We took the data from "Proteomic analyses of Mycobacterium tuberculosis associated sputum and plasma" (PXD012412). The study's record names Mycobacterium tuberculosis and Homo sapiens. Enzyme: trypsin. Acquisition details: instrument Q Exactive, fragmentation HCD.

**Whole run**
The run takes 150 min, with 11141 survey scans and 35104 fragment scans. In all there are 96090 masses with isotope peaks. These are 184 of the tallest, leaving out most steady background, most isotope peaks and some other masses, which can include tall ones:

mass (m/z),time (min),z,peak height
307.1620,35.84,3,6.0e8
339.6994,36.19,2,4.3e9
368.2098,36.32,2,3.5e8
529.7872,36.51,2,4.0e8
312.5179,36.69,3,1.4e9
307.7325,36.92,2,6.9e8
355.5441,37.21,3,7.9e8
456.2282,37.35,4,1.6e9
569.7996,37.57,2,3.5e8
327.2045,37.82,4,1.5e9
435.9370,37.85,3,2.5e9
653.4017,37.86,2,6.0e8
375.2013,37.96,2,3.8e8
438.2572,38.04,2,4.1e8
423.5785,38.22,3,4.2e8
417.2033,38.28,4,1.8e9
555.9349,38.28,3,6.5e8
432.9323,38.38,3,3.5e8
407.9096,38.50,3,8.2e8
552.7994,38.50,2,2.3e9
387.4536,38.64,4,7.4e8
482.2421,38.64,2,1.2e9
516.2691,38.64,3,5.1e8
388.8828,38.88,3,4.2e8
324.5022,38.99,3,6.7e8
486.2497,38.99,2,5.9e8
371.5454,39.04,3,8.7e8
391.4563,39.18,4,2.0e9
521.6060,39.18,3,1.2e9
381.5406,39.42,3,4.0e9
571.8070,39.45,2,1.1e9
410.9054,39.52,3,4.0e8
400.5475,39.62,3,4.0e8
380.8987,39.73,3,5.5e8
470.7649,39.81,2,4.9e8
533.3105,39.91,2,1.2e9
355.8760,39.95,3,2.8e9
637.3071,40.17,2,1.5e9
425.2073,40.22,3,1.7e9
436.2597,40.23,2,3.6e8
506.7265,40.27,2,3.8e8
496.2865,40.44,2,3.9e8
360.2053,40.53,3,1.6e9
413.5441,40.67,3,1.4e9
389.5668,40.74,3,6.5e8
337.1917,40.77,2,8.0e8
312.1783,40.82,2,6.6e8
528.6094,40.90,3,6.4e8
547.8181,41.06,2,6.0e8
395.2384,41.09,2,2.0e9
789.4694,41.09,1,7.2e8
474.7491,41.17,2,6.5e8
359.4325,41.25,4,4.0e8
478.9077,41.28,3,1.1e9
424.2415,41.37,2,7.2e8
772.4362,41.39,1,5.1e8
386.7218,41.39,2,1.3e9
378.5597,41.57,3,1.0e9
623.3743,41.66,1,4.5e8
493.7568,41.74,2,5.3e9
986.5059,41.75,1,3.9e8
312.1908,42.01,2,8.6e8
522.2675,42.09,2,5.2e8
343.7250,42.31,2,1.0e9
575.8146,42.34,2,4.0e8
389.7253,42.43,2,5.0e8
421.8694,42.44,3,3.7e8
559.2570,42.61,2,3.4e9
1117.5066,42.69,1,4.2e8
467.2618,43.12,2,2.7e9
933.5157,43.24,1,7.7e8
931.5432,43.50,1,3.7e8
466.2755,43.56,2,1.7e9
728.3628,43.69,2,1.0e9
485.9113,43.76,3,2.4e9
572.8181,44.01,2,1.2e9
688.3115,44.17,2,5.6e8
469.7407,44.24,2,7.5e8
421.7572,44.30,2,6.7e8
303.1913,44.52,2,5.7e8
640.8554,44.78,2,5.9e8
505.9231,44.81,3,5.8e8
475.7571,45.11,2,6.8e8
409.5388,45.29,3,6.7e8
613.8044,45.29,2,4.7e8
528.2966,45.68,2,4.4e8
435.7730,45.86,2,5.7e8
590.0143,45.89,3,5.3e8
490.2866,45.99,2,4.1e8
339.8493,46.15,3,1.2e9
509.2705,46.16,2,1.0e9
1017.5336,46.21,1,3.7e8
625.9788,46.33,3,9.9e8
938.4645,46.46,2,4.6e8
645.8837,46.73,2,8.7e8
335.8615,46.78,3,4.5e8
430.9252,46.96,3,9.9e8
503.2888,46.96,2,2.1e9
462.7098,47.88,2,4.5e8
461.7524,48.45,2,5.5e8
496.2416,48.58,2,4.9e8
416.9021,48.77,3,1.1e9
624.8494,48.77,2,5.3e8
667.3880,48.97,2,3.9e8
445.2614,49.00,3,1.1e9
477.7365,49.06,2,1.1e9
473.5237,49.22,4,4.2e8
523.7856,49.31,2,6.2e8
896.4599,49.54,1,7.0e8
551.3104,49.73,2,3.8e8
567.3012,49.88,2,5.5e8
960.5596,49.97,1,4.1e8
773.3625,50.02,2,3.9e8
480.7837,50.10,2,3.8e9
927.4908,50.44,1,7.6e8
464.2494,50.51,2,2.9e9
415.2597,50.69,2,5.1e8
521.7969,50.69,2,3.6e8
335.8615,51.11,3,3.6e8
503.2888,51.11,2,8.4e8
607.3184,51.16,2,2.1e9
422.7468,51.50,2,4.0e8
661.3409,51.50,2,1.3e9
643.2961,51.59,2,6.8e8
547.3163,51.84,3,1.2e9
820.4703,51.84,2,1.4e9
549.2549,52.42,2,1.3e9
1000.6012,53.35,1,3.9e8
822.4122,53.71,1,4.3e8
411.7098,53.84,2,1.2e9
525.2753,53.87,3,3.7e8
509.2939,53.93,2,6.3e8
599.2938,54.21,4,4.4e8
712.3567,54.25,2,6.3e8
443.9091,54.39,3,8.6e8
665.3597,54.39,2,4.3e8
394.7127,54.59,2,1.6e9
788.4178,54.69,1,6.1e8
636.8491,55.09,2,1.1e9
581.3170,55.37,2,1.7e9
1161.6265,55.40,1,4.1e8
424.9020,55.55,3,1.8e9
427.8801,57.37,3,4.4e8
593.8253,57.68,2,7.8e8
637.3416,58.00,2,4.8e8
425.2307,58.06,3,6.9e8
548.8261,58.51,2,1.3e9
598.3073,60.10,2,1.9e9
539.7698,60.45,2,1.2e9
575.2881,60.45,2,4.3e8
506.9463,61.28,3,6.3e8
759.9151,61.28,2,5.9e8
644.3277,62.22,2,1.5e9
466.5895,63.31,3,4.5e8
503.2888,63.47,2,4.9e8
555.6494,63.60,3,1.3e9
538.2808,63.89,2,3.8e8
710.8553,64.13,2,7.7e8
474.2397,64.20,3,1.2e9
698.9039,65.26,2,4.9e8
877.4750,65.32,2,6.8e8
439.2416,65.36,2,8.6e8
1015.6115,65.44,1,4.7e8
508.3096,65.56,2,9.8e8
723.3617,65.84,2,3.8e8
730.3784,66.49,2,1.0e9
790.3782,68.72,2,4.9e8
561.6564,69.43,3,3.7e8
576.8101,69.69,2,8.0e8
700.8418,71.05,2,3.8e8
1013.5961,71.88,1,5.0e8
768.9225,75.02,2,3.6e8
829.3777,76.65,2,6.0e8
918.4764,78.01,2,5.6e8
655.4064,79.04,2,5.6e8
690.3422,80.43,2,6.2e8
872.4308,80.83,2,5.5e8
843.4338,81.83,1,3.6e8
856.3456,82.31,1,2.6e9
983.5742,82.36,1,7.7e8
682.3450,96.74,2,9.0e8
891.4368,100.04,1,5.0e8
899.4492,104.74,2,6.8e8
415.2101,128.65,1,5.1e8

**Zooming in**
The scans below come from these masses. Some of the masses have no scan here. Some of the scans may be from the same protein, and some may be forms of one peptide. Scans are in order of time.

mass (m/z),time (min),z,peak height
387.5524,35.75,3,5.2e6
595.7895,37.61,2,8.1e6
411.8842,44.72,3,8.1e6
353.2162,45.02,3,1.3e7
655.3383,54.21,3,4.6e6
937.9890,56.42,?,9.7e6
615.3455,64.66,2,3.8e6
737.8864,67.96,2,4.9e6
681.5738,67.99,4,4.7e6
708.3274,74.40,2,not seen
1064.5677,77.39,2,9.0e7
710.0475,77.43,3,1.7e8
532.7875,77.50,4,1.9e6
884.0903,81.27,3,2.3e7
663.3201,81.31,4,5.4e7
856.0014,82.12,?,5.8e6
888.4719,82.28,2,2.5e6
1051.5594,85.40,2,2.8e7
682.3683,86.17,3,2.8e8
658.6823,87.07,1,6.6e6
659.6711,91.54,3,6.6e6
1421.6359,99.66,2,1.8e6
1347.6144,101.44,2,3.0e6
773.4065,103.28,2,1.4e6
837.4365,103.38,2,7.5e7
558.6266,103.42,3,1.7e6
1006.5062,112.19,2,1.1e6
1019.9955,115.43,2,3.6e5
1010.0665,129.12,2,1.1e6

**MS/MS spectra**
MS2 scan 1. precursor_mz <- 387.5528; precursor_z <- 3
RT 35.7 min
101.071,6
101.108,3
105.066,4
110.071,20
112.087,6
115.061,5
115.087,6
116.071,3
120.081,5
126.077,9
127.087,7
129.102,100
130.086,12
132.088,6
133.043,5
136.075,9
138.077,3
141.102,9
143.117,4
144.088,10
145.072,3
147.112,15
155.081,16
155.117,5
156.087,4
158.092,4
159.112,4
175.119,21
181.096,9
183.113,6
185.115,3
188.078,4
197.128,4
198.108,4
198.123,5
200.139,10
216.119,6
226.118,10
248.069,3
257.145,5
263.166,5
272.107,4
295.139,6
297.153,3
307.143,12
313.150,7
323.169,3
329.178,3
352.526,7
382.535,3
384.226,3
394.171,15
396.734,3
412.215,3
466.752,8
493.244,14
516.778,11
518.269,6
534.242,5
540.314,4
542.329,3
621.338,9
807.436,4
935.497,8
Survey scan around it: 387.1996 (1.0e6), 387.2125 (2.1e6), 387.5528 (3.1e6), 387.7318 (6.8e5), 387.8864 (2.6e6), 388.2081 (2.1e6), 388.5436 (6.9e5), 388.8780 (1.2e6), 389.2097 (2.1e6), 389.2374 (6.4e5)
Annotation: 147.112 (y1), 307.143 (y2), 394.171 (y3), 493.244 (y4), 621.338 (y5), 807.436 (y7), 935.497 (y9), 516.778 (y10++), 540.314 (b6), 129.102 (y1-H2O), 130.086 (y1-NH3), 105.066 (b2-NH3++), 101.108 (a1), 226.118 (int(PGA)), 313.150 (int(PGAS)), 412.215 (int(PGASV)), 133.043 (immonium C(cam))
Proposed sequence: KPGASVKVSC[Carbamidomethyl]K
Reliability: very high
Other possibilities: nothing close
From: Immunoglobulin heavy variable 1-2 (IGHV1-2, P23083) (or a close relative)

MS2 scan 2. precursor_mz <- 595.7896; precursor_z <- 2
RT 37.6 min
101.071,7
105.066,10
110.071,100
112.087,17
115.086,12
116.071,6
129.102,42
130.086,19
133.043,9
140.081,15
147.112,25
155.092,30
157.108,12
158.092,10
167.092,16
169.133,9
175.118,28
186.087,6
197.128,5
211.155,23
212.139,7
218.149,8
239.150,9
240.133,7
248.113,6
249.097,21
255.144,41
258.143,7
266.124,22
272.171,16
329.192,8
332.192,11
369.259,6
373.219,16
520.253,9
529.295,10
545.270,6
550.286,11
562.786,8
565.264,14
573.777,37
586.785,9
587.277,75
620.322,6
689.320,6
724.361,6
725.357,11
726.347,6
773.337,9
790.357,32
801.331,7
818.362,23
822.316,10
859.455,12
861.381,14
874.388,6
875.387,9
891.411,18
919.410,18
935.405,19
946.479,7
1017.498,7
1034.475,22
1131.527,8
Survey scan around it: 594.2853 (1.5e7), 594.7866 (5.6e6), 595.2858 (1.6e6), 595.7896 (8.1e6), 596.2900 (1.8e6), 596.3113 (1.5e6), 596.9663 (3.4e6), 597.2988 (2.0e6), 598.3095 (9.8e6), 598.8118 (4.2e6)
Annotation: 175.118 (y1), 272.171 (y2), 373.219 (y3), 822.316 (y6), 935.405 (y7), 1034.475 (y8), 369.259 (b3), 529.295 (b4), 689.320 (b5), 818.362 (b6), 919.410 (b7), 157.108 (y1-H2O), 158.092 (y1-NH3), 255.144 (y2-NH3), 239.150 (b2-NH3), 801.331 (b6-NH3), 891.411 (a7), 586.785 (precursor-H2O++), 587.277 (precursor-NH3++), 112.087 (immonium R-NH3), 133.043 (immonium C(cam))
Proposed sequence: RVLC[Carbamidomethyl]C[Carbamidomethyl]ETPR
Reliability: very high
Other possibilities: nothing close
From: Mucin-5AC (MUC5AC, P98088)

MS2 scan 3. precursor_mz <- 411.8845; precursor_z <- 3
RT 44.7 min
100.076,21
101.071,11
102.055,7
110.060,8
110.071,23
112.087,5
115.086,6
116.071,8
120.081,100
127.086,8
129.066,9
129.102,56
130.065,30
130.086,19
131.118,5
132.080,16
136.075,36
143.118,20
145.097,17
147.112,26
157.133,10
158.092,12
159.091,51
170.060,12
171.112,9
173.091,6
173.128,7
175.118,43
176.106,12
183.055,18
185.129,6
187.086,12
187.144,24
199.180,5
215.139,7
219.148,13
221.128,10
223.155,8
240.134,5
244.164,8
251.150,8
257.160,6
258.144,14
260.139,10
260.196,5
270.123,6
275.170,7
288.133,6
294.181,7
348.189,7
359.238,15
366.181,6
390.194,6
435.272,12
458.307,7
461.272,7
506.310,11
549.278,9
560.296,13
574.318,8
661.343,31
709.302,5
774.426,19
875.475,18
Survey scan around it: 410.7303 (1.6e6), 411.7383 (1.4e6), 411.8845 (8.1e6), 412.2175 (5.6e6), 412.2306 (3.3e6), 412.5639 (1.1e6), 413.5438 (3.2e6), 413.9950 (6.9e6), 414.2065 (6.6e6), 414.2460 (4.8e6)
Annotation: 147.112 (y1), 244.164 (y2), 560.296 (y4), 661.343 (y5), 774.426 (y6), 875.475 (y7), 173.091 (b2), 129.102 (y1-H2O), 130.086 (y1-NH3), 145.097 (a2), 112.087 (immonium R-NH3), 159.091 (immonium W)
Proposed sequence: ATWTLTC[Carbamidomethyl]RPK
Reliability: very high
Other possibilities: nothing close
From: Mucin-5AC (MUC5AC, P98088)

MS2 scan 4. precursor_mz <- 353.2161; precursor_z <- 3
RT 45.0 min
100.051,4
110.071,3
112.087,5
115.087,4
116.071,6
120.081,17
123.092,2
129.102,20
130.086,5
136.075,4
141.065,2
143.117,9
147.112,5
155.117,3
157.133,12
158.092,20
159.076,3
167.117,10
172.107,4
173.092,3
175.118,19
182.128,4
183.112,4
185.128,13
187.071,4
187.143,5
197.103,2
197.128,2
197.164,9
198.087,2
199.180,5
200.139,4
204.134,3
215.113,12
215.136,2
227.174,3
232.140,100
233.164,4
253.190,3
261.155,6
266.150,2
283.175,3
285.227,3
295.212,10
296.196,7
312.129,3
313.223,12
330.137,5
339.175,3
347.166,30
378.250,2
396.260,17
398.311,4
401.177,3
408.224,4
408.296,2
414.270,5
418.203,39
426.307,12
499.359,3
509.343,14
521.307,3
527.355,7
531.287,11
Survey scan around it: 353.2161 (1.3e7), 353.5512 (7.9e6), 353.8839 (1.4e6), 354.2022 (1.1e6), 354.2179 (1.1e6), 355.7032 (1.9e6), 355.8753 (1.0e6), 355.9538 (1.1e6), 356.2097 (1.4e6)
Annotation: 175.118 (y1), 232.140 (y2), 347.166 (y3), 418.203 (y4), 531.287 (y5), 266.150 (y5++), 200.139 (b2), 313.223 (b3), 426.307 (b4), 527.355 (b5), 158.092 (y1-NH3), 215.113 (y2-NH3), 330.137 (y3-NH3), 401.177 (y4-NH3), 182.128 (b2-H2O), 183.112 (b2-NH3), 295.212 (b3-H2O), 296.196 (b3-NH3), 408.296 (b4-H2O), 509.343 (b5-H2O), 285.227 (a3), 398.311 (a4), 499.359 (a5), 157.133 (int(AL-CO)), 159.076 (int(AD-CO)), 185.128 (int(AL)), 187.071 (int(AD)), 199.180 (int(LL-CO)), 227.174 (int(LL)), 112.087 (immonium R-NH3)
Proposed sequence: KALLTLADGR
Reliability: very high
Other possibilities: nothing close
From: Annexin A3 (ANXA3, P12429)

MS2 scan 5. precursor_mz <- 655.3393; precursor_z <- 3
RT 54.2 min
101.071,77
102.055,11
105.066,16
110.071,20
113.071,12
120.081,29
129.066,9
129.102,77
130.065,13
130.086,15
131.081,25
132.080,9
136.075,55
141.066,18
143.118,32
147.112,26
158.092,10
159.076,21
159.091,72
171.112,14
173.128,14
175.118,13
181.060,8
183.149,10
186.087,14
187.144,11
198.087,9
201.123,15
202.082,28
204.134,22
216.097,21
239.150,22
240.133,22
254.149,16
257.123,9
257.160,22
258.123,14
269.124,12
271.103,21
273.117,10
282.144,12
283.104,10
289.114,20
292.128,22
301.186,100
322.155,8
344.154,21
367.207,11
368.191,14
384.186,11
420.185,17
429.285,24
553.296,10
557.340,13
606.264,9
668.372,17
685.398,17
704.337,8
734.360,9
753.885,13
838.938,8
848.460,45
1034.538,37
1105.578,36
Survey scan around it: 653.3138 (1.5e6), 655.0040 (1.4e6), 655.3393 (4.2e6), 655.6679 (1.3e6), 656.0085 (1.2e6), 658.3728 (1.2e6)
Annotation: 147.112 (y1), 204.134 (y2), 301.186 (y3), 429.285 (y4), 557.340 (y5), 685.398 (y6), 848.460 (y7), 1034.538 (y8), 1105.578 (y9), 553.296 (y9++), 216.097 (b2), 273.117 (b3), 129.102 (y1-H2O), 130.086 (y1-NH3), 668.372 (y6-NH3), 198.087 (b2-H2O), 368.191 (b4-H2O), 420.185 (int(YQQ)), 606.264 (int(WYQQ)), 101.071 (immonium Q), 136.075 (immonium Y), 159.091 (immonium W)
Proposed sequence: SQGISSWLAWYQQKPGK
Reliability: very high
Other possibilities: nothing close
From: Immunoglobulin kappa variable 1D-12 (IGKV1D-12, P01611) (or a close relative)

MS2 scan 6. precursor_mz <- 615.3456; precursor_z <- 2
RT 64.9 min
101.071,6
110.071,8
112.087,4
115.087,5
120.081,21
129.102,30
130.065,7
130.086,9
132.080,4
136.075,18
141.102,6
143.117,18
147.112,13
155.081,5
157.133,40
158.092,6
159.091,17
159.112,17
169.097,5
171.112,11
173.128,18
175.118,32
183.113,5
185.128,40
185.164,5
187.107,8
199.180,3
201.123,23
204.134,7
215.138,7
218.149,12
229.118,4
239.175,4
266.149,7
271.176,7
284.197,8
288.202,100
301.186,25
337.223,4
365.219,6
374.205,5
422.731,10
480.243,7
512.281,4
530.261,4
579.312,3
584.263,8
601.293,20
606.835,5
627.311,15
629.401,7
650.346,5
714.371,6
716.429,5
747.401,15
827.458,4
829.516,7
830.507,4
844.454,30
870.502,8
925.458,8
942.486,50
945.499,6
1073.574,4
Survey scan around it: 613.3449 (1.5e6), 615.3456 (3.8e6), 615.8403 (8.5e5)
Annotation: 175.118 (y1), 288.202 (y2), 629.401 (y5), 1073.574 (y9), 601.293 (b5), 714.371 (b6), 827.458 (b7), 942.486 (b8), 158.092 (y1-NH3), 271.176 (y2-NH3), 584.263 (b5-NH3), 925.458 (b8-NH3), 606.835 (precursor-NH3++), 112.087 (immonium R-NH3)
Proposed sequence: RSEIDLLDIR
Reliability: very high
Other possibilities: nothing close
From: Annexin A3 (ANXA3, P12429)

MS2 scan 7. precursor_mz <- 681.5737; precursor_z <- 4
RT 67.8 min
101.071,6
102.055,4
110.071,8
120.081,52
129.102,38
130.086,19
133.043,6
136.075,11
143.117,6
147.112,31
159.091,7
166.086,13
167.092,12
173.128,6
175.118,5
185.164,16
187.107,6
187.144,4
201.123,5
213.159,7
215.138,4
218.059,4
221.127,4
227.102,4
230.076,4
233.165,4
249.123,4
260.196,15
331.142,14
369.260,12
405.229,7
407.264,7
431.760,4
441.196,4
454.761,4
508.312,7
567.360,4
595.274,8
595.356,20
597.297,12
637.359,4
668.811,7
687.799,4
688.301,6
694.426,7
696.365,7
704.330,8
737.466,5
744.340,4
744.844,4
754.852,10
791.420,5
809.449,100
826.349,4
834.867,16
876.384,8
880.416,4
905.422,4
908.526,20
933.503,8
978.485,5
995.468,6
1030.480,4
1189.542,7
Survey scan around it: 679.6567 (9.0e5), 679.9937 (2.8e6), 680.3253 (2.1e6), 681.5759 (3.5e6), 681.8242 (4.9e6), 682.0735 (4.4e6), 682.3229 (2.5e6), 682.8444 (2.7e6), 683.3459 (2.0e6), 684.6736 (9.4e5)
Annotation: 147.112 (y1), 260.196 (y2), 407.264 (y3), 508.312 (y4), 637.359 (y5), 995.468 (y8), 1189.542 (y9), 595.274 (y9++), 668.811 (y10++), 704.330 (y11++), 754.852 (y12++), 834.867 (y13++), 213.159 (b2), 369.260 (b3), 595.356 (b5), 694.426 (b6), 809.449 (b7), 405.229 (b7++), 908.526 (b8), 454.761 (b8++), 129.102 (y1-H2O), 130.086 (y1-NH3), 826.349 (y13-NH3++), 185.164 (a2), 567.360 (a5), 221.127 (int(TF-CO)), 227.102 (int(PE)), 230.076 (int(DN)), 249.123 (int(TF)), 441.196 (int(PEVD)), 102.055 (immonium E), 110.071 (immonium H), 120.081 (immonium F), 133.043 (immonium C(cam))
Proposed sequence: LVRPEVDVM[Oxidation]C[Carbamidomethyl]TAFH[Carbamidomethyl]DNEETFLK
Reliability: high
Other possibilities: nothing close
From: Albumin (ALB, P02768)

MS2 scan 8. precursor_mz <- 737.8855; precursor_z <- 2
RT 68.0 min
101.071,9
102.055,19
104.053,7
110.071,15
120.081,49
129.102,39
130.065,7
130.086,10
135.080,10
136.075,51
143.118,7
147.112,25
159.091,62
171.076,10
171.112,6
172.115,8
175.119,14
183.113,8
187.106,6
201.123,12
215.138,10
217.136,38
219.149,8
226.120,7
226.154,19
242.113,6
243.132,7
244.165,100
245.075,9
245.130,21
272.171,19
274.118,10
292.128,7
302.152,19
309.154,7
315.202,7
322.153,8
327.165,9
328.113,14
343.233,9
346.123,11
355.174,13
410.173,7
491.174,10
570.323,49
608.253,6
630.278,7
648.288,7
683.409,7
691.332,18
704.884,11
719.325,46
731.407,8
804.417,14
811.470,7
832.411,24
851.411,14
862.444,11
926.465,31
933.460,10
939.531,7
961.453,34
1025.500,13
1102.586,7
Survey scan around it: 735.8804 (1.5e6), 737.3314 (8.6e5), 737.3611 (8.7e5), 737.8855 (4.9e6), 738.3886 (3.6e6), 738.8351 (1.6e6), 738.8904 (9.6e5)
Annotation: 147.112 (y1), 244.165 (y2), 315.202 (y3), 570.323 (y6), 683.409 (y7), 811.470 (y8), 939.531 (y9), 1102.586 (y10), 187.106 (b2), 129.102 (y1-H2O), 130.086 (y1-NH3), 226.154 (y2-H2O), 355.174 (b3-H2O), 327.165 (int(PGTA)), 101.071 (immonium Q), 136.075 (immonium Y), 159.091 (immonium W)
Proposed sequence: VSWYQQLPGTAPK
Reliability: very high
Other possibilities: nothing close
From: Immunoglobulin lambda variable 1-51 (IGLV1-51, P01701)

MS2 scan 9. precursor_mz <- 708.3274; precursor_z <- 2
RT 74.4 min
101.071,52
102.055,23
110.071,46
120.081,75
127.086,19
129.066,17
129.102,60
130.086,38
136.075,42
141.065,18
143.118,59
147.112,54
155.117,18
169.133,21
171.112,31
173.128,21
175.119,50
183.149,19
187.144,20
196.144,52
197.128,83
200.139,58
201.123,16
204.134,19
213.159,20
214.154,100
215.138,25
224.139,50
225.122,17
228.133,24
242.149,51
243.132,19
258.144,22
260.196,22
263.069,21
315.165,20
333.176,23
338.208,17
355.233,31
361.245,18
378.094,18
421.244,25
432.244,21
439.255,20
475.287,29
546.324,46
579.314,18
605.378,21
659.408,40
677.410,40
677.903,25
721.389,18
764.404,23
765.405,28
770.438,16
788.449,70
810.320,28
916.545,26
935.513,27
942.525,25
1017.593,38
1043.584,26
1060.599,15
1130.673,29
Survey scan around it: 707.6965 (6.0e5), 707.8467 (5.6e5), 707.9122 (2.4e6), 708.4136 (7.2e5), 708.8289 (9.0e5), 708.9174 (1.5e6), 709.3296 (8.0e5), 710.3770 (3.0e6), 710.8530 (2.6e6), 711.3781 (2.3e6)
Annotation: 147.112 (y1), 333.176 (y2), 432.244 (y3), 579.314 (y4), 721.389 (y6), 171.112 (b2), 129.102 (y1-H2O), 130.086 (y1-NH3), 315.165 (y2-H2O), 143.118 (a2), 120.081 (immonium F)
Proposed sequence: AVM[Oxidation]DDFAAFVE[Carbamidomethyl]K
Reliability: moderate
Other possibilities: nothing close
From: Albumin (ALB, P02768), if the peptide is right

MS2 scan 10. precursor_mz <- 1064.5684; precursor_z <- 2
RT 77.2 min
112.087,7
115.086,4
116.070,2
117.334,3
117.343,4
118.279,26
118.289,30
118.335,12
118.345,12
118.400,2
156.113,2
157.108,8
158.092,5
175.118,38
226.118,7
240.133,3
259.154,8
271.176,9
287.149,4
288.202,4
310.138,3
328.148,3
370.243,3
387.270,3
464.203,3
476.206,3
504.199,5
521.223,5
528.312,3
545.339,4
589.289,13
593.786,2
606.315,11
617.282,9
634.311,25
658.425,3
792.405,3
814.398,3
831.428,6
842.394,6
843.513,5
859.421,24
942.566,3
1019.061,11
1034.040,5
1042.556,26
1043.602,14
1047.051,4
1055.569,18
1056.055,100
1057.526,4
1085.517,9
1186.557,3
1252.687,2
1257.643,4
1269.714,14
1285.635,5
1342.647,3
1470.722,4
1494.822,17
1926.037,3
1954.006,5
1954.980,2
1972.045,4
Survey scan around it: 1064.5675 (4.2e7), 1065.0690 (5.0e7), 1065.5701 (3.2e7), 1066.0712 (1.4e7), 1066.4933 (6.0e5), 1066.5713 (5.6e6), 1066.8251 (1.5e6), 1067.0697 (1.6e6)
Annotation: 175.118 (y1), 288.202 (y2), 387.270 (y3), 545.339 (y5), 658.425 (y6), 843.513 (y8), 942.566 (y9), 1043.602 (y10), 1269.714 (y12), 1494.822 (y14), 1972.045 (y18), 464.203 (b3), 521.223 (b4), 634.311 (b5), 859.421 (b7), 1085.517 (b9), 1186.557 (b10), 593.786 (b10++), 1285.635 (b11), 1342.647 (b12), 1470.722 (b13), 792.405 (b14++), 1954.006 (b18), 157.108 (y1-H2O), 158.092 (y1-NH3), 271.176 (y2-NH3), 370.243 (y3-NH3), 528.312 (y5-NH3), 1252.687 (y12-NH3), 1954.980 (y18-NH3), 287.149 (b2-NH3), 504.199 (b4-NH3), 617.282 (b5-NH3), 842.394 (b7-NH3), 606.315 (a5), 831.428 (a7), 1057.526 (a9), 1257.643 (a11), 1055.569 (precursor-H2O++), 1056.055 (precursor-NH3++), 226.118 (int(PQ)), 310.138 (int(PET-H2O)), 328.148 (int(PET)), 112.087 (immonium R-NH3)
Proposed sequence: RFC[Carbamidomethyl]GLPQPETVGQLGTVLR
Reliability: very high
Other possibilities: nothing close
From: Myeloperoxidase (MPO, P05164)

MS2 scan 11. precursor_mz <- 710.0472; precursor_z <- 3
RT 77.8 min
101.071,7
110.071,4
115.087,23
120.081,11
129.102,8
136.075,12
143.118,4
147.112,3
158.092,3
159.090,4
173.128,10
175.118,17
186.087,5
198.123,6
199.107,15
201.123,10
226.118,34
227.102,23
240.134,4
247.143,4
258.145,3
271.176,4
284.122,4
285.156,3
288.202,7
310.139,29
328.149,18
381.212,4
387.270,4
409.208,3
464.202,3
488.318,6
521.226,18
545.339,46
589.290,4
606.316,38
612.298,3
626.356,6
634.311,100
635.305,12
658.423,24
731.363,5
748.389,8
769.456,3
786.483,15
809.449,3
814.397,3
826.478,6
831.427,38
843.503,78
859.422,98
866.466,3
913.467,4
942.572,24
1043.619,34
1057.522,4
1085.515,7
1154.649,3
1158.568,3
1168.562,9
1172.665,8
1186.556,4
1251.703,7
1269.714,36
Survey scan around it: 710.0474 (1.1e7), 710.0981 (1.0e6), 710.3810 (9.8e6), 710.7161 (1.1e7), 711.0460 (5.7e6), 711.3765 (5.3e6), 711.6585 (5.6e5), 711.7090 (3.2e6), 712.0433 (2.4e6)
The same neutral mass as scan 10, in a different charge state. The peaks in common include scan 10's y2, y3, y5, y6, y8, y9, y10 and y12.
Annotation: 175.118 (y1), 288.202 (y2), 387.270 (y3), 488.318 (y4), 545.339 (y5), 658.423 (y6), 786.483 (y7), 843.503 (y8), 942.572 (y9), 1043.619 (y10), 1172.665 (y11), 1269.714 (y12), 464.202 (b3), 521.226 (b4), 634.311 (b5), 731.363 (b6), 859.422 (b7), 1085.515 (b9), 1186.556 (b10), 158.092 (y1-NH3), 271.176 (y2-NH3), 769.456 (y7-NH3), 826.478 (y8-NH3), 1154.649 (y11-H2O), 1251.703 (y12-H2O), 626.356 (y12-H2O++), 1168.562 (b10-H2O), 606.316 (a5), 831.427 (a7), 1057.522 (a9), 1158.568 (a10), 173.128 (int(TV-CO)), 186.087 (int(GQ)), 198.123 (int(PQ-CO)), 199.107 (int(PE-CO)), 201.123 (int(TV)), 226.118 (int(PQ)), 227.102 (int(PE)), 240.134 (int(TVG-H2O)), 258.145 (int(TVG)), 285.156 (int(VGQ)), 310.139 (int(PET-H2O)), 328.149 (int(PET)), 612.298 (int(PETVGQ)), 101.071 (immonium Q), 120.081 (immonium F)
Proposed sequence: RFC[Carbamidomethyl]GLPQPETVGQLGTVLR
Reliability: very high
Other possibilities: nothing close
From: Myeloperoxidase (MPO, P05164)

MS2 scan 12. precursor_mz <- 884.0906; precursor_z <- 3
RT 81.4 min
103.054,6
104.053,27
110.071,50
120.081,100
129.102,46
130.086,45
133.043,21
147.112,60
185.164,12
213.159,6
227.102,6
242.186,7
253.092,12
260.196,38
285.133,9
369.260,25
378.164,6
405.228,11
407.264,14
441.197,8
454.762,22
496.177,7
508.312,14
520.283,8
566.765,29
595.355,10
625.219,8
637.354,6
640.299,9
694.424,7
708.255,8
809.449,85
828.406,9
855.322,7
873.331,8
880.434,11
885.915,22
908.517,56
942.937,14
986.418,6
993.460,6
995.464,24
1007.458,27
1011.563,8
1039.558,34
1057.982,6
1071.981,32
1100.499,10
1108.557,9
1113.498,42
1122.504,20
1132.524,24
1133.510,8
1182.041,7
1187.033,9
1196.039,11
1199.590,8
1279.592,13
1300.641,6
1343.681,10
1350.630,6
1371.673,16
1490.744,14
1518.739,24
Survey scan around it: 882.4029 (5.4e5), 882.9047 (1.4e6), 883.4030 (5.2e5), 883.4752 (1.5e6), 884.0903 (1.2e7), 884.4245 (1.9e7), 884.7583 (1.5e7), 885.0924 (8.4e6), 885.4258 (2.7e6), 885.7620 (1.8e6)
Relative to scan 7, this peptide measures about 73.02 Da lighter. The peaks in common include scan 7's b8, b8++, y1, y2, y3, y4, y5 and y8.
Annotation: 147.112 (y1), 260.196 (y2), 407.264 (y3), 508.312 (y4), 637.354 (y5), 880.434 (y7), 995.464 (y8), 1132.524 (y9), 566.765 (y9++), 1279.592 (y10), 640.299 (y10++), 1350.630 (y11), 213.159 (b2), 369.260 (b3), 595.355 (b5), 694.424 (b6), 809.449 (b7), 405.228 (b7++), 908.517 (b8), 454.762 (b8++), 1039.558 (b9), 520.283 (b9++), 1199.590 (b10), 1300.641 (b11), 1371.673 (b12), 1518.739 (b13), 828.406 (b14++), 885.915 (b15++), 942.937 (b16++), 1007.458 (b17++), 1071.981 (b18++), 1122.504 (b19++), 1196.039 (b20++), 129.102 (y1-H2O), 130.086 (y1-NH3), 242.186 (y2-H2O), 1113.498 (b19-H2O++), 1187.033 (b20-H2O++), 185.164 (a2), 1011.563 (a9), 1343.681 (a12), 1490.744 (a13), 227.102 (int(PE)), 253.092 (int(HD)), 285.133 (int(FH)), 378.164 (int(ETF)), 441.197 (int(PEVD)), 496.177 (int(HDNE)), 104.053 (immonium M), 110.071 (immonium H), 120.081 (immonium F), 133.043 (immonium C(cam))
Proposed sequence: LVRPEVDVMC[Carbamidomethyl]TAFHDNEETFLK
Reliability: very high
Other possibilities: nothing close
From: Albumin (ALB, P02768)

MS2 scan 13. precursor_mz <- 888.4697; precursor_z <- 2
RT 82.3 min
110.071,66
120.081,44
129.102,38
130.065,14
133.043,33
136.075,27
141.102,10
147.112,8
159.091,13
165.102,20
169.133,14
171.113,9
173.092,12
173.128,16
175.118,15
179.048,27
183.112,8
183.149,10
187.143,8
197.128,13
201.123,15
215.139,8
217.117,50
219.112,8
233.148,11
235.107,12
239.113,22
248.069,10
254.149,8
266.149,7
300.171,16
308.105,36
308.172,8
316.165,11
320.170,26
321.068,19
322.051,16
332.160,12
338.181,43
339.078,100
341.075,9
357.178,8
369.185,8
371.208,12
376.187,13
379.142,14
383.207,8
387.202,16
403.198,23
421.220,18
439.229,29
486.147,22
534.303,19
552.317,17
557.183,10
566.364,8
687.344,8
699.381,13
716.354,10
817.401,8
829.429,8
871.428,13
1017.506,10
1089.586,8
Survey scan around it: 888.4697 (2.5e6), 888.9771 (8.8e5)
Annotation: 233.148 (y2), 201.123 (b2), 338.181 (b3), 439.229 (b4), 552.317 (b5), 699.381 (b6), 871.428 (b8), 687.344 (b12++), 215.139 (y2-H2O), 183.112 (b2-H2O), 320.170 (b3-H2O), 421.220 (b4-H2O), 534.303 (b5-H2O), 173.128 (a2), 110.071 (immonium H), 120.081 (immonium F), 133.043 (immonium C(cam))
Proposed sequence: SLHTLFGDKLC[Carbamidomethyl]TVATL
Reliability: very high
Other possibilities: nothing close
From: Albumin (ALB, P02768)

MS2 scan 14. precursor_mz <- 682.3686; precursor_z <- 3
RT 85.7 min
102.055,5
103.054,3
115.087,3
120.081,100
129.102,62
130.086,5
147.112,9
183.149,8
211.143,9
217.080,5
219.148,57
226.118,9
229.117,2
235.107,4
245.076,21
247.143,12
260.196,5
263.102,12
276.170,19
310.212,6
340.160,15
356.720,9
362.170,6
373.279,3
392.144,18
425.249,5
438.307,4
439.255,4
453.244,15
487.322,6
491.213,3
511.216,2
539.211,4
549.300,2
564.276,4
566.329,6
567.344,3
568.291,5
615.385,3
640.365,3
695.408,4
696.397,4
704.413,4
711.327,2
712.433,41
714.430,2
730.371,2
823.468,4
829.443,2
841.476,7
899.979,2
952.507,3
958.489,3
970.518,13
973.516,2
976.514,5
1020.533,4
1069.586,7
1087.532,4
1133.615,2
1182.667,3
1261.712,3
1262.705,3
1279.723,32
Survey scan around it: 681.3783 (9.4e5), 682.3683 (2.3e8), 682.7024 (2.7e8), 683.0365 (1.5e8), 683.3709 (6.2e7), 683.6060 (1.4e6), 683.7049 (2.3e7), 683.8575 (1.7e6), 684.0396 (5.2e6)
Annotation: 147.112 (y1), 260.196 (y2), 373.279 (y3), 487.322 (y4), 615.385 (y5), 712.433 (y6), 356.720 (y6++), 841.476 (y7), 970.518 (y8), 1069.586 (y9), 1182.667 (y10), 1279.723 (y11), 640.365 (y11++), 704.413 (y12++), 899.979 (y15++), 973.516 (y16++), 247.143 (b2), 362.170 (b3), 491.213 (b4), 976.514 (b8), 129.102 (y1-H2O), 130.086 (y1-NH3), 695.408 (y6-NH3), 823.468 (y7-H2O), 952.507 (y8-H2O), 1261.712 (y11-H2O), 1262.705 (y11-NH3), 219.148 (a2), 183.149 (int(PL-CO)), 211.143 (int(PL)), 217.080 (int(DE-CO)), 226.118 (int(PQ)), 229.117 (int(VE)), 235.107 (int(FD-CO)), 245.076 (int(DE)), 263.102 (int(FD)), 276.170 (int(FK)), 310.212 (int(PLV)), 340.160 (int(PQN)), 392.144 (int(FDE)), 438.307 (int(KPLV)), 439.255 (int(PLVE)), 453.244 (int(PQNL)), 539.211 (int(FDEF)), 566.329 (int(PQNLI)), 102.055 (immonium E), 120.081 (immonium F)
Proposed sequence: VFDEFKPLVEEPQNLIK
Reliability: very high
Other possibilities: nothing close
From: Albumin (ALB, P02768)

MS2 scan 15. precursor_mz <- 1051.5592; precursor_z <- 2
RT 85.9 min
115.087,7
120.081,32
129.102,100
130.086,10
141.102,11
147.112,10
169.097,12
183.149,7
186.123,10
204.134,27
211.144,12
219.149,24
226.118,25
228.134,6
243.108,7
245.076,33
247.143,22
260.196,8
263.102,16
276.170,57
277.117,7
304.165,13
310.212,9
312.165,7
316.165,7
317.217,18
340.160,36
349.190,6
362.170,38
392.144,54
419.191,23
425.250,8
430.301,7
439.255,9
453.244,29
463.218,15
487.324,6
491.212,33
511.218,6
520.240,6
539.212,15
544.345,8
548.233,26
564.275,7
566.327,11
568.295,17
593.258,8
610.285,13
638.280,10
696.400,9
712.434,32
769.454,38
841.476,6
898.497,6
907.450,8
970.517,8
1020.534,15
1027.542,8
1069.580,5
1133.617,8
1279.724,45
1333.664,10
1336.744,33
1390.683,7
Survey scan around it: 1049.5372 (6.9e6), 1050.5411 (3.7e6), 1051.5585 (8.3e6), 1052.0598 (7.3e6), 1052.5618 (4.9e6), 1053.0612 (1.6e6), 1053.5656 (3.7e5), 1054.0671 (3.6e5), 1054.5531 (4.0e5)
Annotation: 147.112 (y1), 260.196 (y2), 487.324 (y4), 712.434 (y6), 841.476 (y7), 970.517 (y8), 1069.580 (y9), 1279.724 (y11), 247.143 (b2), 362.170 (b3), 491.212 (b4), 638.280 (b5), 1390.683 (b11), 129.102 (y1-H2O), 130.086 (y1-NH3), 219.149 (a2), 463.218 (a4), 610.285 (a5), 310.212 (int(PLV)), 340.160 (int(PQN)), 392.144 (int(FDE)), 439.255 (int(PLVE)), 453.244 (int(PQNL)), 539.212 (int(FDEF)), 566.327 (int(PQNLI)), 568.295 (int(PLVEE)), 120.081 (immonium F)
Proposed sequence: VFDEFK[Carbamidomethyl]PLVEEPQNLIK
Reliability: low
Other possibilities: [Carbamidomethyl]-VFDEFKPLVEEPQNLIK [very low]; VFDEFKPLVEEPQNLIK[Carbamidomethyl] [very low]
Too few site-determining ions to place the modification firmly.
From: Albumin (ALB, P02768), if the peptide is right

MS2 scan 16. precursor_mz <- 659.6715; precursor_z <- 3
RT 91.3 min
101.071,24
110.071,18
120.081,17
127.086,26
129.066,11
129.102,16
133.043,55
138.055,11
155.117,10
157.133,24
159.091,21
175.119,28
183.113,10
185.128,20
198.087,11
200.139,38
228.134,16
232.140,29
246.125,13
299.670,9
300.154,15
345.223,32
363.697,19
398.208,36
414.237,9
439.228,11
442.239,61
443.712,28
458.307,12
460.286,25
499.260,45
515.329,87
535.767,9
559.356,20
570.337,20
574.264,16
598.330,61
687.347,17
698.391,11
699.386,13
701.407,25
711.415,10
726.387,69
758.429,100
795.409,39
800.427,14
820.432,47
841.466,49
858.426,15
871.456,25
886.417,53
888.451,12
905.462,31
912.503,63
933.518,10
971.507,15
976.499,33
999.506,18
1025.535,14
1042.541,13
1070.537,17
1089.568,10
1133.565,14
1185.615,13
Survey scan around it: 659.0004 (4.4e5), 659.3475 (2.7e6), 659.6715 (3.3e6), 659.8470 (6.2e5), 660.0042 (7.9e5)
Annotation: no ion series assigned
Proposed sequence: no reliable match

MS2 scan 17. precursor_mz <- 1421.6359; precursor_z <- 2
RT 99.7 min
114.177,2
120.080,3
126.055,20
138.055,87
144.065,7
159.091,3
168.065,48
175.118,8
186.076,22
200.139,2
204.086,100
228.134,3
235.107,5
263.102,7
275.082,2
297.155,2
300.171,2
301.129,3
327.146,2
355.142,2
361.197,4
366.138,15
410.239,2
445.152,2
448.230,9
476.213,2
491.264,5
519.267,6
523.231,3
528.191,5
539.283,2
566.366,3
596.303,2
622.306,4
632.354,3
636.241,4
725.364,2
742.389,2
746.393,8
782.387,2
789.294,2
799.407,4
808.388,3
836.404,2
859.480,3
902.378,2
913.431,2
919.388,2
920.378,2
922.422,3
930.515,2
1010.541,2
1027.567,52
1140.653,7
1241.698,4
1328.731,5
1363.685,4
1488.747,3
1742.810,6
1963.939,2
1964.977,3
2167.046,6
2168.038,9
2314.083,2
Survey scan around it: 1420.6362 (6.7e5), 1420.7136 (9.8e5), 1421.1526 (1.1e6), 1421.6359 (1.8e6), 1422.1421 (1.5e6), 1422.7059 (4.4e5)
Annotation: no ion series assigned
Proposed sequence: no peptide assigned

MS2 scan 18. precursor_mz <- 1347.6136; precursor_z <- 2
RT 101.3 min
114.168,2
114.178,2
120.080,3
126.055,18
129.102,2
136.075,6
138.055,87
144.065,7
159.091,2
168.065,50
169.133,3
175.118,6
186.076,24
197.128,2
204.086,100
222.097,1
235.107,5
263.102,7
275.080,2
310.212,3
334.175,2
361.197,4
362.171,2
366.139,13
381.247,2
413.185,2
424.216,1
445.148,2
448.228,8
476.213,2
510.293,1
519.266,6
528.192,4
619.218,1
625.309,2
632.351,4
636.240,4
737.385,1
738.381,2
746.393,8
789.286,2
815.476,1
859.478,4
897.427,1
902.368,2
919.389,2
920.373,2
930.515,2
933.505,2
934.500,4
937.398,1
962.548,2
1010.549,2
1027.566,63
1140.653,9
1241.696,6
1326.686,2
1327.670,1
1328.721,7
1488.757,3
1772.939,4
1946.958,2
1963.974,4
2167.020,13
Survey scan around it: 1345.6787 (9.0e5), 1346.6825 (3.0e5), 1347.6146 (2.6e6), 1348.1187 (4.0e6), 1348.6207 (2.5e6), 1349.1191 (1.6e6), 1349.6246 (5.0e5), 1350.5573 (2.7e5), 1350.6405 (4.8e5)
Annotation: no ion series assigned
Proposed sequence: unassigned

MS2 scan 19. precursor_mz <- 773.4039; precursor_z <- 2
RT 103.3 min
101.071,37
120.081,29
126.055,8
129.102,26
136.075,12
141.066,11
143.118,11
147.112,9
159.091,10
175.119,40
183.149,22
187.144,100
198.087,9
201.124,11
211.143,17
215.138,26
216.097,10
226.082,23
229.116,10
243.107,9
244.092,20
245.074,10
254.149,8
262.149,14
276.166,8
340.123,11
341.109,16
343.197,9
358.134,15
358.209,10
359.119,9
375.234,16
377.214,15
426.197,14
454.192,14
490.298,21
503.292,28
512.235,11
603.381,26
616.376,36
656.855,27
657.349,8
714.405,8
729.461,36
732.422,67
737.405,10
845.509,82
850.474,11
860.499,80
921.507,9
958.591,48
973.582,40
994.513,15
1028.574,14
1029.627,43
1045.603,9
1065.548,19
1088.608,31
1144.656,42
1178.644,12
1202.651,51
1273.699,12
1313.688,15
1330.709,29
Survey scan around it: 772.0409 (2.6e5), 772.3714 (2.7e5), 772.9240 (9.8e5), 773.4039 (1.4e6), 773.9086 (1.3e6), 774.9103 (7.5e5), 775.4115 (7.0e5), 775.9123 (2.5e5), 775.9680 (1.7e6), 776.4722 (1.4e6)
Annotation: 175.119 (y1), 276.166 (y2), 377.214 (y3), 490.298 (y4), 603.381 (y5), 732.422 (y6), 845.509 (y7), 958.591 (y8), 1029.627 (y9), 1144.656 (y10), 1273.699 (y11), 141.066 (b2-H2O), 341.109 (int(NED-H2O)), 359.119 (int(NED))
Proposed sequence: GTNEDALIEILTTR
Reliability: very high
Other possibilities: nothing close
From: Annexin A3 (ANXA3, P12429)

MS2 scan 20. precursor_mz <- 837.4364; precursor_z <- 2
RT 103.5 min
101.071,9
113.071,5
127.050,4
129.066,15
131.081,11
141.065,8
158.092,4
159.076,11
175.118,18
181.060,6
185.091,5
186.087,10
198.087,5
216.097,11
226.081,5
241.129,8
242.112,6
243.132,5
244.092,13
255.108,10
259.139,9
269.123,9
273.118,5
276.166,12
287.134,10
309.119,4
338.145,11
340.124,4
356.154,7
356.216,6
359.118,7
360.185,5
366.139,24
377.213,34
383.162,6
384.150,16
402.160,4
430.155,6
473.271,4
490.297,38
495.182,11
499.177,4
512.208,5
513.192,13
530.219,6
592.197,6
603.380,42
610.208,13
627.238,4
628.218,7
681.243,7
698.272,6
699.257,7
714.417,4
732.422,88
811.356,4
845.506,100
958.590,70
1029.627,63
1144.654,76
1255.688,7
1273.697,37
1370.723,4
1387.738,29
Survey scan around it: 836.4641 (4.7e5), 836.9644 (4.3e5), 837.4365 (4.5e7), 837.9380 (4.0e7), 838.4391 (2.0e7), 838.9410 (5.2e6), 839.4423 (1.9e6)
Against scan 19, the neutral mass is about 128.07 Da heavier. Shared peaks include that scan's y4, y5, y6, y7, y8, y9, y10 and y11.
Annotation: 175.118 (y1), 276.166 (y2), 377.213 (y3), 490.297 (y4), 603.380 (y5), 732.422 (y6), 845.506 (y7), 958.590 (y8), 1029.627 (y9), 1144.654 (y10), 1273.697 (y11), 1387.738 (y12), 129.066 (b2), 186.087 (b3), 287.134 (b4), 530.219 (b6), 259.139 (y2-NH3), 360.185 (y3-NH3), 473.271 (y4-NH3), 714.417 (y6-H2O), 1255.688 (y11-H2O), 1370.723 (y12-NH3), 269.123 (b4-H2O), 383.162 (b5-H2O), 384.150 (b5-NH3), 512.208 (b6-H2O), 513.192 (b6-NH3), 627.238 (b7-H2O), 628.218 (b7-NH3), 698.272 (b8-H2O), 699.257 (b8-NH3), 811.356 (b9-H2O), 101.071 (a2), 158.092 (a3), 131.081 (int(GT-CO)), 141.065 (int(GT-H2O)), 159.076 (int(GT)), 198.087 (int(TN-H2O)), 216.097 (int(TN)), 226.081 (int(NE-H2O)), 243.132 (int(IE)), 244.092 (int(NE)), 255.108 (int(GTN-H2O)), 273.118 (int(GTN)), 356.216 (int(LIE)), 359.118 (int(NED)), 402.160 (int(GTNE)), 430.155 (int(NEDA))
Proposed sequence: GAGTNEDALIEILTTR
Reliability: very high
Other possibilities: nothing close
From: Annexin A3 (ANXA3, P12429)

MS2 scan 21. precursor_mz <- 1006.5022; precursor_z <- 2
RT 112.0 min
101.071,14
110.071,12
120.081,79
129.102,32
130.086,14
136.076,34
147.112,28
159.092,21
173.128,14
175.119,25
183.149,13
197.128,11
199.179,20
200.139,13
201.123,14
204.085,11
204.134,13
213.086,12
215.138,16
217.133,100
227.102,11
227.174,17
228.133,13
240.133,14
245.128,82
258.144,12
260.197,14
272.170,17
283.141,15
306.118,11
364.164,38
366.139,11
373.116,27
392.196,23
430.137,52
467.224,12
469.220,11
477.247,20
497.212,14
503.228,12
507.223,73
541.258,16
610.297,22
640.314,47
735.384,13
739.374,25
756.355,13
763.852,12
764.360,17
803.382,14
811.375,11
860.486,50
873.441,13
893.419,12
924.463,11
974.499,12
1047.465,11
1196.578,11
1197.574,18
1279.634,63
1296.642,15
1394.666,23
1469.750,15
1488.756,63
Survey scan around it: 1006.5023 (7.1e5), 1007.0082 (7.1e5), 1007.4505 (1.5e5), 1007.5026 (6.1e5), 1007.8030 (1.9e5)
Annotation: 147.112 (y1), 204.134 (y2), 364.164 (y3), 477.247 (y4), 640.314 (y5), 739.374 (y6), 1279.634 (y11), 1394.666 (y12), 893.419 (y15++), 227.174 (b2), 129.102 (y1-H2O), 130.086 (y1-NH3), 199.179 (a2), 392.196 (int(PFF)), 507.223 (int(PFFD)), 541.258 (int(PDTNI)), 120.081 (immonium F), 136.076 (immonium Y)
Proposed sequence: LLPFFDPDTNIVYLC[Carbamidomethyl]GK
Reliability: high
Other possibilities: nothing close
From: Coronin-1A (CORO1A, P31146)

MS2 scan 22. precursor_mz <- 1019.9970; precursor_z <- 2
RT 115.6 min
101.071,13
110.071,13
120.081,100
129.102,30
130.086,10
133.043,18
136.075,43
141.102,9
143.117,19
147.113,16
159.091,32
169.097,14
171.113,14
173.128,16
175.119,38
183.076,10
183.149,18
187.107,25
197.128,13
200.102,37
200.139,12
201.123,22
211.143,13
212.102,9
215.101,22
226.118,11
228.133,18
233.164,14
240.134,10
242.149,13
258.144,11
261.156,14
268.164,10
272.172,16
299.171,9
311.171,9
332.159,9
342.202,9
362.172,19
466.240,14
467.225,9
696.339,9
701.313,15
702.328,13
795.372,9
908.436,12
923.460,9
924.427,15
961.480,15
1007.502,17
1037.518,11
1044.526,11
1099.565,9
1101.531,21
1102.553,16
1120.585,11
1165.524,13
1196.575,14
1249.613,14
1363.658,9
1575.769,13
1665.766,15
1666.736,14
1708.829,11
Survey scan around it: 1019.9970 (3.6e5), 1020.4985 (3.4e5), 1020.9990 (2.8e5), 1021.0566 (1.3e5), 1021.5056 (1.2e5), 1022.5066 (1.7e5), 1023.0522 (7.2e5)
Annotation: 175.119 (y1), 701.313 (y5), 961.480 (y7), 1165.524 (y9), 466.240 (b9++), 1101.531 (y9-CH4SO), 1575.769 (y13-CH4SO), 183.076 (b2-H2O), 924.427 (b16-NH3++), 120.081 (immonium F), 136.075 (immonium Y)
Proposed sequence: AEAKDVFLGM[Oxidation]FLYEYAR
Reliability: very low
Other possibilities: nothing close
From: Albumin (ALB, P02768), if the peptide is right

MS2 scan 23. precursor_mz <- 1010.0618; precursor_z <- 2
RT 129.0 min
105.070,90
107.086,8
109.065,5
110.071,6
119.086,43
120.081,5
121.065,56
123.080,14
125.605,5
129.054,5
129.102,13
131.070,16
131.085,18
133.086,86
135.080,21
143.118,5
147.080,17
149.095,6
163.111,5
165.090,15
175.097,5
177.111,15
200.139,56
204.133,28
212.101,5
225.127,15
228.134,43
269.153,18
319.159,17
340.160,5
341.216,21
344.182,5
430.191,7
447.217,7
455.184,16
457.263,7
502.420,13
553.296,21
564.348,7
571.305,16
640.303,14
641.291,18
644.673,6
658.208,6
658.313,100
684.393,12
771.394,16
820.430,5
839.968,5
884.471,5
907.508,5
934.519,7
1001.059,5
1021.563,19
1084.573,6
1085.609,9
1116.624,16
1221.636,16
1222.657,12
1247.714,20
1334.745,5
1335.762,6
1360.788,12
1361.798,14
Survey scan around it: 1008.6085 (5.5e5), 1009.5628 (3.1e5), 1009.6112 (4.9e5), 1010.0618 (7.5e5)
Annotation: no ion series assigned
Proposed sequence: no peptide assigned

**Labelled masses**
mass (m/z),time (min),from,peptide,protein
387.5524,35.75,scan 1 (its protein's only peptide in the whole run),KPGASVKVSC[Carbamidomethyl]K,IGHV1-2 (or a close relative) (rests on one peptide)
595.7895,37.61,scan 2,RVLC[Carbamidomethyl]C[Carbamidomethyl]ETPR,MUC5AC
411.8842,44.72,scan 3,ATWTLTC[Carbamidomethyl]RPK,MUC5AC
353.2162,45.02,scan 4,KALLTLADGR,ANXA3
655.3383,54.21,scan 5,SQGISSWLAWYQQKPGK,IGKV1D-12 (or a close relative)
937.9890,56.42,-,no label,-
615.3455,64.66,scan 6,RSEIDLLDIR,ANXA3
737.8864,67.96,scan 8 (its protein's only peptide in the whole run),VSWYQQLPGTAPK,IGLV1-51 (rests on one peptide)
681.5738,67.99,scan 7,LVRPEVDVM[Oxidation]C[Carbamidomethyl]TAFH[Carbamidomethyl]DNEETFLK,ALB
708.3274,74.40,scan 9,AVM[Oxidation]DDFAAFVE[Carbamidomethyl]K (uncertain),"ALB, if the peptide is right"
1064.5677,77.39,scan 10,RFC[Carbamidomethyl]GLPQPETVGQLGTVLR,MPO
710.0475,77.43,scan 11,RFC[Carbamidomethyl]GLPQPETVGQLGTVLR,MPO
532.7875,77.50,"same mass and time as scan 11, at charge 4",RFC[Carbamidomethyl]GLPQPETVGQLGTVLR,MPO
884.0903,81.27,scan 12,LVRPEVDVMC[Carbamidomethyl]TAFHDNEETFLK,ALB
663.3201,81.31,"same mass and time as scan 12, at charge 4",LVRPEVDVMC[Carbamidomethyl]TAFHDNEETFLK,ALB
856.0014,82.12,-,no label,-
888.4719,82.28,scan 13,SLHTLFGDKLC[Carbamidomethyl]TVATL,ALB
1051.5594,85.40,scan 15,VFDEFK[Carbamidomethyl]PLVEEPQNLIK (only a guess),"ALB, if the peptide is right"
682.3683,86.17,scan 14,VFDEFKPLVEEPQNLIK,ALB
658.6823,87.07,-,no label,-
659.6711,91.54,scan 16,no label,-
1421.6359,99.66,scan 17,no label,-
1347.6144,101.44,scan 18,no label,-
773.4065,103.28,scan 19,GTNEDALIEILTTR,ANXA3
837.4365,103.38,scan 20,GAGTNEDALIEILTTR,ANXA3
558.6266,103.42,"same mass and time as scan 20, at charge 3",GAGTNEDALIEILTTR,ANXA3
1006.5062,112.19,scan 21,LLPFFDPDTNIVYLC[Carbamidomethyl]GK,CORO1A
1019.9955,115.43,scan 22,AEAKDVFLGM[Oxidation]FLYEYAR (only a guess),"ALB, if the peptide is right"
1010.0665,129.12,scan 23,no label,-

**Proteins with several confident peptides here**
- Scans 2 and 3: 2 peptides of Mucin-5AC (MUC5AC, P98088). These scans cover residues 1837-1845 and 5304-5313 of its 5654 residues.
- Scans 4, 6, 19 and 20: 4 peptides of Annexin A3 (ANXA3, P12429). These scans cover residues 105-120, 154-163 and 279-288 of its 323 residues.
- Scans 7, 12, 13 and 14: 3 peptides of Albumin (ALB, P02768). These scans cover residues 89-104, 139-160 and 397-413 of its 609 residues. Scans 9, 15 and 22 may belong here too.